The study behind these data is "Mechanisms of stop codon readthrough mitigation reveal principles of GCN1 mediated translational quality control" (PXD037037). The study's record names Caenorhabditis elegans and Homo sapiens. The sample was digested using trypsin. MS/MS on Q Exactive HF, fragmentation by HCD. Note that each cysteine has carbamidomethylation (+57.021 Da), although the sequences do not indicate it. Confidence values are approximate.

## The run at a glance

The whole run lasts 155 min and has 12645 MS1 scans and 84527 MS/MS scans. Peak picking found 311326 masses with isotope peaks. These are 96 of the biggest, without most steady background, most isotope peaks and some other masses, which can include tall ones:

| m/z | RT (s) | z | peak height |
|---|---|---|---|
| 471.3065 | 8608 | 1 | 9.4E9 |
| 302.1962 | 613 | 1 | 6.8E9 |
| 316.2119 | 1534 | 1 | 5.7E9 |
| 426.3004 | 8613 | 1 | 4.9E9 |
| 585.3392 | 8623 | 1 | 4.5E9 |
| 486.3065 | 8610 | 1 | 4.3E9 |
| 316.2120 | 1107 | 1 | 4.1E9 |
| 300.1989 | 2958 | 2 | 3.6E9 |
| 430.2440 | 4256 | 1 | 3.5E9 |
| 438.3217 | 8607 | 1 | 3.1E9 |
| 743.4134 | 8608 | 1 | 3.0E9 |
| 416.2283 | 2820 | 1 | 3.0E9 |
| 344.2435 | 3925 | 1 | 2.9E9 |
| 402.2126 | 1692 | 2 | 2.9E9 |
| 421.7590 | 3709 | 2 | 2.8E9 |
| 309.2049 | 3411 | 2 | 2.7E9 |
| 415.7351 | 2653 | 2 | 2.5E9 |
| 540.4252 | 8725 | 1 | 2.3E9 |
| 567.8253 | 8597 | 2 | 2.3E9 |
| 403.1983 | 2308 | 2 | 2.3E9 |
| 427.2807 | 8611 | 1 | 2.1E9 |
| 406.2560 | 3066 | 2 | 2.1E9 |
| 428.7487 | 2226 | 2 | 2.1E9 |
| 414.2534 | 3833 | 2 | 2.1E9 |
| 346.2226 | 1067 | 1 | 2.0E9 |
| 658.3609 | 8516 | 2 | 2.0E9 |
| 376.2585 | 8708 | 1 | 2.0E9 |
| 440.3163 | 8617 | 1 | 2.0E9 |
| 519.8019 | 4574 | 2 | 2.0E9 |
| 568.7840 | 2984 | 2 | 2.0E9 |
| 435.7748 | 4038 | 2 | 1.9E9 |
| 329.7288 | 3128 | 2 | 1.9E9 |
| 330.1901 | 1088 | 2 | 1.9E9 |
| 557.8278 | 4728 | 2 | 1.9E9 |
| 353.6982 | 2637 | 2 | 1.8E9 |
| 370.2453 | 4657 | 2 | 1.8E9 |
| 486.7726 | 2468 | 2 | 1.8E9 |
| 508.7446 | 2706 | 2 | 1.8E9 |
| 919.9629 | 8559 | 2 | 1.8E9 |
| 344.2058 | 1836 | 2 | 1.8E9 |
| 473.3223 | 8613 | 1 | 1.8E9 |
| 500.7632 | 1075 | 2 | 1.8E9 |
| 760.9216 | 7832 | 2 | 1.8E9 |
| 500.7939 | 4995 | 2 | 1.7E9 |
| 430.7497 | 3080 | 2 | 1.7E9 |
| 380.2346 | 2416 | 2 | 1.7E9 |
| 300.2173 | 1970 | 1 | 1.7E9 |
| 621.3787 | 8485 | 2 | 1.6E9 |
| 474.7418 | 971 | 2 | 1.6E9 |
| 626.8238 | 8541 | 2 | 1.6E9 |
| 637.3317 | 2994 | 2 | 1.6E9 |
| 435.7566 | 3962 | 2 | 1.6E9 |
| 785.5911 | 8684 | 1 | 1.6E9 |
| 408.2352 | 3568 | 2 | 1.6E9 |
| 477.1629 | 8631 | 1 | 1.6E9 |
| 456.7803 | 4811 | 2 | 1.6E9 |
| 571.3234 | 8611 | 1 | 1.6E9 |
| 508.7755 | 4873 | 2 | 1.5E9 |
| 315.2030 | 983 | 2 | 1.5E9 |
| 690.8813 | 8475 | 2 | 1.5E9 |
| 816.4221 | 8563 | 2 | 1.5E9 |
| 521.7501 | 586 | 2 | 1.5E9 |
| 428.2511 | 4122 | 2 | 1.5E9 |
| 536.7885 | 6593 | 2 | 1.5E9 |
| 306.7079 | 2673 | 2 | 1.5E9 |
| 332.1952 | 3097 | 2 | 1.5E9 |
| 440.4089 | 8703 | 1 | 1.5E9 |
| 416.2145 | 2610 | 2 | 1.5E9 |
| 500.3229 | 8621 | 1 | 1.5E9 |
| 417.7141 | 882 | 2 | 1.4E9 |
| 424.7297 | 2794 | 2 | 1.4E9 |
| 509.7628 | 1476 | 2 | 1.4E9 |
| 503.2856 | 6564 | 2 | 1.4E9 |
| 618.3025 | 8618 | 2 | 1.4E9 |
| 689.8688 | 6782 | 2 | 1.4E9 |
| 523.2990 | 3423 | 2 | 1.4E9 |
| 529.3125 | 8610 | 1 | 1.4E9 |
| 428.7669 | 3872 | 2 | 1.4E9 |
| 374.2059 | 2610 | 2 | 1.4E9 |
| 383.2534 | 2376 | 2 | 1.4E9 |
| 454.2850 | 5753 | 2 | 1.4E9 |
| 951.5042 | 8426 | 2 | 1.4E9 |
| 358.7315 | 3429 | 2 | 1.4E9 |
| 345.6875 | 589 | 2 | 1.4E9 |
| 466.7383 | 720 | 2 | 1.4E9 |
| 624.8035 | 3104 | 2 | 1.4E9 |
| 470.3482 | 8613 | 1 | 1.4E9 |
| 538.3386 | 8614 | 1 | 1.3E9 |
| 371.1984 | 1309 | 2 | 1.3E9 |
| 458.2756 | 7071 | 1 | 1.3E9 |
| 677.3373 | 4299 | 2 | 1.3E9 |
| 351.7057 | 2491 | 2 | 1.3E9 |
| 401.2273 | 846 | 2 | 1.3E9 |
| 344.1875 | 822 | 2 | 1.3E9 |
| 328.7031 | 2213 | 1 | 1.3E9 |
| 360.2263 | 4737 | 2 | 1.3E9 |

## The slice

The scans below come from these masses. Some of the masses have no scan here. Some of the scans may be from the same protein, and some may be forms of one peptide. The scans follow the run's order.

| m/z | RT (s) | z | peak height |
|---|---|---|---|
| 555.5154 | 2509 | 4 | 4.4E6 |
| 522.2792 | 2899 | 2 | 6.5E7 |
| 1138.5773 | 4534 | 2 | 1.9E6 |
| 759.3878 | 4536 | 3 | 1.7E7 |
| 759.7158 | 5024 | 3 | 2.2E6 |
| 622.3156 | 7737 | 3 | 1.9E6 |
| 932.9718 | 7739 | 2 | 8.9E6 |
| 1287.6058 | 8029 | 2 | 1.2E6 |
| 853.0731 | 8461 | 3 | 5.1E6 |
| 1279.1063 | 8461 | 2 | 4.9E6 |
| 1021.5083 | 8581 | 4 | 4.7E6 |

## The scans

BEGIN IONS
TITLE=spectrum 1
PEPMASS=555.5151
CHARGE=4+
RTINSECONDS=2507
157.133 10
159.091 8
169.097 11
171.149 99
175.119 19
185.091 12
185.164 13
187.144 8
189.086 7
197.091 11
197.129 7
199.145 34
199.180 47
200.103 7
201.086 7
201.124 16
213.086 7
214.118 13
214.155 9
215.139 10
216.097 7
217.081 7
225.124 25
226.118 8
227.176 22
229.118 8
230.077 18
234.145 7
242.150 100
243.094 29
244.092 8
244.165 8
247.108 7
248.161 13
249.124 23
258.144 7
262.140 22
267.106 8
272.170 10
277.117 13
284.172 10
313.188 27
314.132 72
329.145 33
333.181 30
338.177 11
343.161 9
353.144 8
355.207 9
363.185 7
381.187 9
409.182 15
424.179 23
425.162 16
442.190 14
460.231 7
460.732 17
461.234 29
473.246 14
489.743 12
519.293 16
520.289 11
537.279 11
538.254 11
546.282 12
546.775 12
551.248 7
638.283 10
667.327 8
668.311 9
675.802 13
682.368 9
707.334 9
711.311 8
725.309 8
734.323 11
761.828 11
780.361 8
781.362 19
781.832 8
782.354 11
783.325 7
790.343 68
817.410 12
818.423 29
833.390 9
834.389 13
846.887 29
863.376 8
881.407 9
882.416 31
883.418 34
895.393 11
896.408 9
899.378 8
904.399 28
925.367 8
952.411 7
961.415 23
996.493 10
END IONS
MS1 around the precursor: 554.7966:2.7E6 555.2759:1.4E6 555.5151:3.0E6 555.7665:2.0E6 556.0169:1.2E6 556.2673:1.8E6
ID: VVVNDLGGDRHGTSSSSSMADK
Estimated confidence: confident
Protein: SCP2 domain-containing protein (dhs-28, Q21481)
Explained peaks: [(262.140, "y2"), (333.181, "y3"), (551.248, "y5"), (638.283, "y6"), (725.309, "y7"), (899.378, "y9"), (675.802, "y13++"), (761.828, "y15++"), (790.343, "y16++"), (846.887, "y17++"), (904.399, "y18++"), (961.415, "y19++"), (707.334, "y21+++"), (199.145, "b2"), (781.832, "y16-NH3++"), (895.393, "y18-H2O++"), (952.411, "y19-H2O++"), (171.149, "a2"), (230.077, "int. GGD"), (313.188, "int. VVN"), (329.145, "int. VND"), (343.161, "int. NDL")]

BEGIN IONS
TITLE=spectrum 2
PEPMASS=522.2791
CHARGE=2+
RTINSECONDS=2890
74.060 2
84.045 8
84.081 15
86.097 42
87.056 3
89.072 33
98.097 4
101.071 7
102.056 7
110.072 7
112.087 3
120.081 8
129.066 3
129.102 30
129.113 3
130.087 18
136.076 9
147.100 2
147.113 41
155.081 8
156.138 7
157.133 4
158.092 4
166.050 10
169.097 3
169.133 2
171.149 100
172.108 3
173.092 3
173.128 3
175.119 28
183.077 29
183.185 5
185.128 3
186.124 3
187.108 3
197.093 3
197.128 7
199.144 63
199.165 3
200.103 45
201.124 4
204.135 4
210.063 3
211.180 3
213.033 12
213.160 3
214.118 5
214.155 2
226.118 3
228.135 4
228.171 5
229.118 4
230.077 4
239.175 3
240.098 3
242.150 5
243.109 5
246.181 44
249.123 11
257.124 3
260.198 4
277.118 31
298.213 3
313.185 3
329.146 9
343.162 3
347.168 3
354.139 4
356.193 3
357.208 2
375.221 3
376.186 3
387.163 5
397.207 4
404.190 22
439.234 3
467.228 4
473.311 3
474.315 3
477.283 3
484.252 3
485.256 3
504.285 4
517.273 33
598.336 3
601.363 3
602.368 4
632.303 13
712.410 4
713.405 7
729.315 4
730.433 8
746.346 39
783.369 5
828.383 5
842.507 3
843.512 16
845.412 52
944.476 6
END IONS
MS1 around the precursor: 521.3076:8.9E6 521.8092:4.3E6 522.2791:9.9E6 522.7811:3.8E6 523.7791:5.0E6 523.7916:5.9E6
ID: VVVNDLGGDR
Estimated confidence: confident
Protein: SCP2 domain-containing protein (dhs-28, Q21481)
Explained peaks: [(175.119, "y1"), (347.168, "y3"), (404.190, "y4"), (517.273, "y5"), (632.303, "y6"), (746.346, "y7"), (845.412, "y8"), (944.476, "y9"), (199.144, "b2"), (298.213, "b3"), (158.092, "y1-NH3"), (387.163, "y4-NH3"), (729.315, "y7-NH3"), (828.383, "y8-NH3"), (171.149, "a2"), (186.124, "int. VN-CO"), (201.124, "int. DL-CO"), (214.118, "int. VN"), (228.135, "int. LGG"), (229.118, "int. DL"), (230.077, "int. ND"), (313.185, "int. VVN"), (329.146, "int. VND"), (343.162, "int. NDL"), (86.097, "immonium L/I"), (87.056, "immonium N"), (112.087, "immonium R-NH3"), (129.113, "immonium R")]

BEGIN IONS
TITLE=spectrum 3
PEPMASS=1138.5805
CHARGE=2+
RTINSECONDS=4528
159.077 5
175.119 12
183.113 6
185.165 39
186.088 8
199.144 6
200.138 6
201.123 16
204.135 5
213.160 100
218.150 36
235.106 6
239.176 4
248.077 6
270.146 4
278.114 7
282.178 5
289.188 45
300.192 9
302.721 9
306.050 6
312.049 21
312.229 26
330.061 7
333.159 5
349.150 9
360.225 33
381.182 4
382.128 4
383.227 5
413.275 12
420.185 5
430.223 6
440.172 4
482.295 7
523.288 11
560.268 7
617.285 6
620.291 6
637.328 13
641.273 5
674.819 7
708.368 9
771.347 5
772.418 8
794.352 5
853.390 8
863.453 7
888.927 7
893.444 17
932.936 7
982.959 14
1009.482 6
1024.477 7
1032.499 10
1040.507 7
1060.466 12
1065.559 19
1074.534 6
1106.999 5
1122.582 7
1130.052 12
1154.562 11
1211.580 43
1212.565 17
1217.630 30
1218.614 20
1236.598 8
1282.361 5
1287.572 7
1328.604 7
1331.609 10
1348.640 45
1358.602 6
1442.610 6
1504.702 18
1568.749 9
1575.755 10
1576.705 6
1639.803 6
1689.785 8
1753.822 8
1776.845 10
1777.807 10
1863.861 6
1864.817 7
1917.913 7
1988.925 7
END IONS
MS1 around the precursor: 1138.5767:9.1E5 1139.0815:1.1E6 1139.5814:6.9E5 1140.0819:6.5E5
ID: IVVTSSNAGVHGNFGQANYAAAK
Estimated confidence: confident
Protein: SCP2 domain-containing protein (dhs-28, Q21481)
Explained peaks: [(218.150, "y2"), (289.188, "y3"), (360.225, "y4"), (523.288, "y5"), (637.328, "y6"), (708.368, "y7"), (893.444, "y9"), (1040.507, "y10"), (1154.562, "y11"), (1211.580, "y12"), (1348.640, "y13"), (674.819, "y13++"), (1504.702, "y15"), (1575.755, "y16"), (1689.785, "y17"), (1776.845, "y18"), (888.927, "y18++"), (1863.861, "y19"), (982.959, "y20++"), (1032.499, "y21++"), (213.160, "b2"), (312.229, "b3"), (413.275, "b4"), (772.418, "b8"), (1065.559, "b11"), (1122.582, "b12"), (1639.803, "b17"), (200.138, "y2-H2O"), (201.123, "y2-NH3"), (1331.609, "y13-NH3"), (482.295, "b5-H2O"), (1218.614, "b13-H2O"), (185.165, "a2"), (1130.052, "prec-NH3++"), (186.088, "int. NA"), (199.144, "int. VV"), (235.106, "int. YA"), (278.114, "int. NY"), (282.178, "int. VVT-H2O"), (300.192, "int. VVT"), (349.150, "int. ANY"), (420.185, "int. ANYA")]

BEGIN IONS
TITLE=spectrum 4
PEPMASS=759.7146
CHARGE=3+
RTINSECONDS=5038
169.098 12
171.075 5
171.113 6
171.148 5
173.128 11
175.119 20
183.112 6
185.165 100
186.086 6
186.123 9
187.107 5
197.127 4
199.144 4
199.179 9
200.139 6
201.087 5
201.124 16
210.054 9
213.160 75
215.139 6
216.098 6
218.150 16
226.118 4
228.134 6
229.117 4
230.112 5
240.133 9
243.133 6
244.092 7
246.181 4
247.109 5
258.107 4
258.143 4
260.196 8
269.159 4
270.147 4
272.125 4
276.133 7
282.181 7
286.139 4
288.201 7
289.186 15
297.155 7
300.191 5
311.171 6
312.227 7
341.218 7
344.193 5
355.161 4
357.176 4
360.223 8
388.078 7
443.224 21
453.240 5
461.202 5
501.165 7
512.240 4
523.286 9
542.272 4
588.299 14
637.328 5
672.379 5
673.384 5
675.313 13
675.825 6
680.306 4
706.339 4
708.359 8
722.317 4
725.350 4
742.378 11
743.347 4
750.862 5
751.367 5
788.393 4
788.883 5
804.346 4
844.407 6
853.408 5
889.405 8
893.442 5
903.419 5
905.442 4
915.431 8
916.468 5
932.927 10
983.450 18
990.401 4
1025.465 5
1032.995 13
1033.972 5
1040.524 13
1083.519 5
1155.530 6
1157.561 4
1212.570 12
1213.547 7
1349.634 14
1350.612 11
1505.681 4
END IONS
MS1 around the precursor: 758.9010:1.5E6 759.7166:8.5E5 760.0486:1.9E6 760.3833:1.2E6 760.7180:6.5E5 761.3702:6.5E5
Relative to scan 3, the neutral mass is about 0.98 Da heavier. Recurring here: scan 3's y2, y3, y4, y5, y6, y7, y9 and y10. Shifted by that mass, divided by the ion's charge: that scan's y11 to 1155.530, y12 to 1212.570, y13 to 1349.634, y13++ to 675.313, y18++ to 889.405.
ID: IVVTSSNAGVHGN[Deamidated]FGQANYAAAK
Estimated confidence: confident
Protein: SCP2 domain-containing protein (dhs-28, Q21481)
Explained peaks: [(218.150, "y2"), (289.186, "y3"), (360.223, "y4"), (523.286, "y5"), (637.328, "y6"), (708.359, "y7"), (893.442, "y9"), (1040.524, "y10"), (1155.530, "y11"), (1212.570, "y12"), (1349.634, "y13"), (675.313, "y13++"), (788.883, "y16++"), (889.405, "y18++"), (932.927, "y19++"), (983.450, "y20++"), (1032.995, "y21++"), (213.160, "b2"), (312.227, "b3"), (200.139, "y2-H2O"), (201.124, "y2-NH3"), (512.240, "y10-NH3++"), (185.165, "a2"), (171.148, "int. VV-CO"), (186.086, "int. NA"), (199.144, "int. VV"), (228.134, "int. AGV"), (282.181, "int. VVT-H2O"), (300.191, "int. VVT")]

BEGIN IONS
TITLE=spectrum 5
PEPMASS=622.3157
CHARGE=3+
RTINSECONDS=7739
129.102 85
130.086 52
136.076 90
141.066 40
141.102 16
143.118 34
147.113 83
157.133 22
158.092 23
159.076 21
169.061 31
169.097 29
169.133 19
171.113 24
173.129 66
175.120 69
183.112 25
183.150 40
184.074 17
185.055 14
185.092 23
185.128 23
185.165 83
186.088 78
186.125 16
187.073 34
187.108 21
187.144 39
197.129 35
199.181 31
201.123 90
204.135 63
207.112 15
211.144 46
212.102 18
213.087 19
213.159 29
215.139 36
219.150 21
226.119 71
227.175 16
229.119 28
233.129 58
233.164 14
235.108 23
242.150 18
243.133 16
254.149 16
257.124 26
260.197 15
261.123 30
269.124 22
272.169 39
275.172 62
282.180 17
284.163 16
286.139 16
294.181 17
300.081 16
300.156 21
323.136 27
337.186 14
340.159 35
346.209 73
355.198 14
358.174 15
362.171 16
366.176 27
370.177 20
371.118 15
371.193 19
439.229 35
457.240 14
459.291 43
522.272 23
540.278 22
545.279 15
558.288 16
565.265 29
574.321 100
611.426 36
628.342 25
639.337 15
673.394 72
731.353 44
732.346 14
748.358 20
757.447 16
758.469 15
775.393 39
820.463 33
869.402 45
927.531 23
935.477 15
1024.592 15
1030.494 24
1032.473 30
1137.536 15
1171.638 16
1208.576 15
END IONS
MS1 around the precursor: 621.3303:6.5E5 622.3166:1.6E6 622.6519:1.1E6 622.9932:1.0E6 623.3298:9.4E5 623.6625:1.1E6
ID: ANATVTVADSDFVDIAAGK
Estimated confidence: confident
Protein: SCP2 domain-containing protein (dhs-28, Q21481)
Explained peaks: [(147.113, "y1"), (204.135, "y2"), (275.172, "y3"), (346.209, "y4"), (459.291, "y5"), (574.321, "y6"), (673.394, "y7"), (820.463, "y8"), (935.477, "y9"), (1137.536, "y11"), (1208.576, "y12"), (186.088, "b2"), (257.124, "b3"), (358.174, "b4"), (457.240, "b5"), (558.288, "b6"), (129.102, "y1-H2O"), (130.086, "y1-NH3"), (186.125, "y2-H2O"), (187.108, "y2-NH3"), (169.061, "b2-NH3"), (340.159, "b4-H2O"), (439.229, "b5-H2O"), (540.278, "b6-H2O"), (639.337, "b7-H2O"), (158.092, "a2"), (286.139, "int. VAD"), (300.156, "int. DIA"), (362.171, "int. DFV"), (371.193, "int. DIAA")]

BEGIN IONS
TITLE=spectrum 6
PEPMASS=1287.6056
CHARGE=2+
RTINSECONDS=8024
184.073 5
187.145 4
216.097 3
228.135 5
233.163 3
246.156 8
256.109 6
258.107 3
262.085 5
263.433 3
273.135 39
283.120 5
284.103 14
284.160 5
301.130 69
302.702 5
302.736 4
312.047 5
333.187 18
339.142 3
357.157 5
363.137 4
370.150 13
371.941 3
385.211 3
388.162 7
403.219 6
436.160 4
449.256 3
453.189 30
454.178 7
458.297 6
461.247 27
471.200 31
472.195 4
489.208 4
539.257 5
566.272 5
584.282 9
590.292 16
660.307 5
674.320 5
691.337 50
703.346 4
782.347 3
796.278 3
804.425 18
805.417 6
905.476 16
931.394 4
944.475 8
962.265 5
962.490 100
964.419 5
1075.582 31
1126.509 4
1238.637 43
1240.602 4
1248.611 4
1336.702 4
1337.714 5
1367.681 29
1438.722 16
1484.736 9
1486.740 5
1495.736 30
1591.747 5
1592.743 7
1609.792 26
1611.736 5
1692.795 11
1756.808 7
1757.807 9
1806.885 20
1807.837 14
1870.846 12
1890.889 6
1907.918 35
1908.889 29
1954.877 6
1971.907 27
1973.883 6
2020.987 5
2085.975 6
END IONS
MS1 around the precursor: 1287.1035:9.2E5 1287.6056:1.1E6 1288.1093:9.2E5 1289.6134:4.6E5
ID: NWSTITNM[Oxidation]NGAEYIGTITEQSAR at M+1
Estimated confidence: confident
Protein: SCP2 domain-containing protein (dhs-28, Q21481)
Explained peaks: [(246.156, "y2"), (333.187, "y3"), (461.247, "y4"), (590.292, "y5"), (691.337, "y6"), (804.425, "y7"), (905.476, "y8"), (962.490, "y9"), (1075.582, "y10"), (1238.637, "y11"), (1367.681, "y12"), (1438.722, "y13"), (1495.736, "y14"), (1609.792, "y15"), (1756.808, "y16"), (1870.846, "y17"), (1971.907, "y18"), (301.130, "b2"), (388.162, "b3"), (489.208, "b4"), (703.346, "b6"), (964.419, "b8"), (1611.736, "b14"), (674.320, "y6-NH3"), (944.475, "y9-H2O"), (1591.747, "y15-H2O"), (1592.743, "y15-NH3"), (1907.918, "y18-CH4SO"), (1954.877, "y18-NH3"), (2020.987, "y19-CH4SO"), (283.120, "b2-H2O"), (284.103, "b2-NH3"), (370.150, "b3-H2O"), (471.200, "b4-H2O"), (584.282, "b5-H2O"), (273.135, "a2"), (216.097, "int. TN"), (258.107, "int. EQ"), (262.085, "int. NM[Oxidation]"), (403.219, "int. STIT"), (1757.807, "y16 M+1")]

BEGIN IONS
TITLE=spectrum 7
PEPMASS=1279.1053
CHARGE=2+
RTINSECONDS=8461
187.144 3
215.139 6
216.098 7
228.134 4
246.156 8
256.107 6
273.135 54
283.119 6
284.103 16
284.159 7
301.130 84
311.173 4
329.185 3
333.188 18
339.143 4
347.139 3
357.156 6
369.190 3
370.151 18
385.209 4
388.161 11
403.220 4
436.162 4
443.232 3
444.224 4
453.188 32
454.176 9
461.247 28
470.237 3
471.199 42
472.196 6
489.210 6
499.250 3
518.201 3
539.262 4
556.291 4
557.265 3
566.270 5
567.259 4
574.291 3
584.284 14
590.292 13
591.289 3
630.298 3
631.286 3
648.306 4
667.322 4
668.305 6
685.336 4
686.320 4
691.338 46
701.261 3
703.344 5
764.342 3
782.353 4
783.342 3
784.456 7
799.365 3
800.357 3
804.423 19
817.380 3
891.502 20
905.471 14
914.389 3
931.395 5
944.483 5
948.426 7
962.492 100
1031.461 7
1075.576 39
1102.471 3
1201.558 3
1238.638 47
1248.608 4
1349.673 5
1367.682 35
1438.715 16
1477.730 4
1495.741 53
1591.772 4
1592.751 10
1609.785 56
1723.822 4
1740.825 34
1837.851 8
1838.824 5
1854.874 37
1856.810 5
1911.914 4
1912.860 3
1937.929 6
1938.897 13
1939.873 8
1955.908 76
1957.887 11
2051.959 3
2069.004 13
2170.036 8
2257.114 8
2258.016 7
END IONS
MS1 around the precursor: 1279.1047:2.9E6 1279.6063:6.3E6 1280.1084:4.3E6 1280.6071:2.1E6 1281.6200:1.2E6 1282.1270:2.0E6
ID: NWSTITNMNGAEYIGTITEQSAR
Estimated confidence: confident
Protein: SCP2 domain-containing protein (dhs-28, Q21481)
Explained peaks: [(246.156, "y2"), (333.188, "y3"), (461.247, "y4"), (590.292, "y5"), (691.338, "y6"), (804.423, "y7"), (905.471, "y8"), (962.492, "y9"), (1075.576, "y10"), (1238.638, "y11"), (1367.682, "y12"), (1438.715, "y13"), (1495.741, "y14"), (1609.785, "y15"), (1740.825, "y16"), (1854.874, "y17"), (1955.908, "y18"), (2069.004, "y19"), (2170.036, "y20"), (301.130, "b2"), (388.161, "b3"), (489.210, "b4"), (703.344, "b6"), (817.380, "b7"), (948.426, "b8"), (443.232, "y4-H2O"), (444.224, "y4-NH3"), (944.483, "y9-H2O"), (1349.673, "y12-H2O"), (1477.730, "y14-H2O"), (1591.772, "y15-H2O"), (1592.751, "y15-NH3"), (1837.851, "y17-NH3"), (1938.897, "y18-NH3"), (2051.959, "y19-NH3"), (283.119, "b2-H2O"), (284.103, "b2-NH3"), (370.151, "b3-H2O"), (471.199, "b4-H2O"), (584.284, "b5-H2O"), (685.336, "b6-H2O"), (686.320, "b6-NH3"), (800.357, "b7-NH3"), (931.395, "b8-NH3"), (1102.471, "b10-NH3"), (273.135, "a2"), (187.144, "int. TI-CO"), (215.139, "int. TI"), (216.098, "int. TN"), (311.173, "int. ITN-H2O"), (329.185, "int. ITN"), (347.139, "int. TNM"), (403.220, "int. STIT")]

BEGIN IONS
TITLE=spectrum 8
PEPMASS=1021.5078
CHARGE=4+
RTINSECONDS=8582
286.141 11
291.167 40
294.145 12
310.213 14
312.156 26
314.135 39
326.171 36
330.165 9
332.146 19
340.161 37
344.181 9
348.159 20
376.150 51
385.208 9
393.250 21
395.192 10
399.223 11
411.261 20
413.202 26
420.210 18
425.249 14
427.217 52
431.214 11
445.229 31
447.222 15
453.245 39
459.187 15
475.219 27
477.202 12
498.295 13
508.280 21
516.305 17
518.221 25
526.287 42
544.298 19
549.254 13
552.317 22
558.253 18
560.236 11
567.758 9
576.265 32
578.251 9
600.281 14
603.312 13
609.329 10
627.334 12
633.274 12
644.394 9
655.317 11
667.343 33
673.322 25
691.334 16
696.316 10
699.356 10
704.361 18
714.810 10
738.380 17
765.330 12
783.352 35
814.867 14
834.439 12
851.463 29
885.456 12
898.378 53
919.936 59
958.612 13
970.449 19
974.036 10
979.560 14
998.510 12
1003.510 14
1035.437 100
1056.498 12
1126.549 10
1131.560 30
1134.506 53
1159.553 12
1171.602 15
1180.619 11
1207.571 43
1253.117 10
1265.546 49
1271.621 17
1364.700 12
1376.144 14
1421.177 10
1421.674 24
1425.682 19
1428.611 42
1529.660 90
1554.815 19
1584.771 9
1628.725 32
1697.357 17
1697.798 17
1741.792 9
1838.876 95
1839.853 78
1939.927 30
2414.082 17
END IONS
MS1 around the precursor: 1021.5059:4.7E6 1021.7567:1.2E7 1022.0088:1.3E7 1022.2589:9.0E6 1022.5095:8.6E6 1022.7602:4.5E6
ID: LTETVM[Oxidation]PQNLVDALKPDYVTPLVTYMVHDSFEESGK
Estimated confidence: confident
Protein: SCP2 domain-containing protein (dhs-28, Q21481)
Explained peaks: [(291.167, "y3"), (420.210, "y4"), (549.254, "y5"), (696.316, "y6"), (783.352, "y7"), (898.378, "y8"), (1035.437, "y9"), (518.221, "y9++"), (1134.506, "y10"), (567.758, "y10++"), (1265.546, "y11"), (633.274, "y11++"), (1428.611, "y12"), (714.810, "y12++"), (1529.660, "y13"), (765.330, "y13++"), (1628.725, "y14"), (814.867, "y14++"), (1741.792, "y15"), (1838.876, "y16"), (919.936, "y16++"), (1939.927, "y17"), (970.449, "y17++"), (1207.571, "y21++"), (1271.621, "y22++"), (1421.177, "y25++"), (1131.560, "y30+++"), (344.181, "b3"), (445.229, "b4"), (544.298, "b5"), (691.334, "b6"), (1171.602, "b21++"), (326.171, "b3-H2O"), (427.217, "b4-H2O"), (526.287, "b5-H2O"), (627.334, "b6-CH4SO"), (673.322, "b6-H2O"), (1126.549, "b10-NH3"), (1364.700, "b13-CH4SO"), (516.305, "a5"), (286.141, "int. VDA"), (310.213, "int. PLV"), (312.156, "int. ETV-H2O"), (314.135, "int. TET-H2O"), (330.165, "int. ETV"), (332.146, "int. TET"), (340.161, "int. PQN"), (348.159, "int. TVM[Oxidation]"), (376.150, "int. PDY"), (399.223, "int. LVDA"), (411.261, "int. VTPL"), (431.214, "int. TETV"), (453.245, "int. PQNL"), (475.219, "int. PDYV"), (477.202, "int. ETVM[Oxidation]"), (552.317, "int. PQNLV"), (576.265, "int. PDYVT"), (667.343, "int. PQNLVD"), (1421.674, "y25++ M+1")]

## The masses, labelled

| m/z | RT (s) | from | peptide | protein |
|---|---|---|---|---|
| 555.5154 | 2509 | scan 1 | VVVNDLGGDRHGTSSSSSMADK | dhs-28 |
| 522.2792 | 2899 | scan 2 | VVVNDLGGDR | dhs-28 |
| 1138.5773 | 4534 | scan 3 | IVVTSSNAGVHGNFGQANYAAAK | dhs-28 |
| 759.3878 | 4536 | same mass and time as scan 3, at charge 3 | IVVTSSNAGVHGNFGQANYAAAK | dhs-28 |
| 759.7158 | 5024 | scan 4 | IVVTSSNAGVHGN[Deamidated]FGQANYAAAK | dhs-28 |
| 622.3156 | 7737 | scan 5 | ANATVTVADSDFVDIAAGK | dhs-28 |
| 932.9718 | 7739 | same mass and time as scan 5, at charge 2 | ANATVTVADSDFVDIAAGK | dhs-28 |
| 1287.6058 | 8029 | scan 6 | NWSTITNM[Oxidation]NGAEYIGTITEQSAR at M+1 | dhs-28 |
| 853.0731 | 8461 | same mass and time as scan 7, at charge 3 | NWSTITNMNGAEYIGTITEQSAR | dhs-28 |
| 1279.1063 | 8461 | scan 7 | NWSTITNMNGAEYIGTITEQSAR | dhs-28 |
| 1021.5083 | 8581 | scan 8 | LTETVM[Oxidation]PQNLVDALKPDYVTPLVTYMVHDSFEESGK | dhs-28 |

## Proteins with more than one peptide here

- Scans 1, 2, 3, 4, 5, 6, 7 and 8: 6 peptides of SCP2 domain-containing protein (dhs-28, Q21481). These scans cover residues 34-55, 144-166, 198-233, 266-288 and 382-400 of its 436 residues.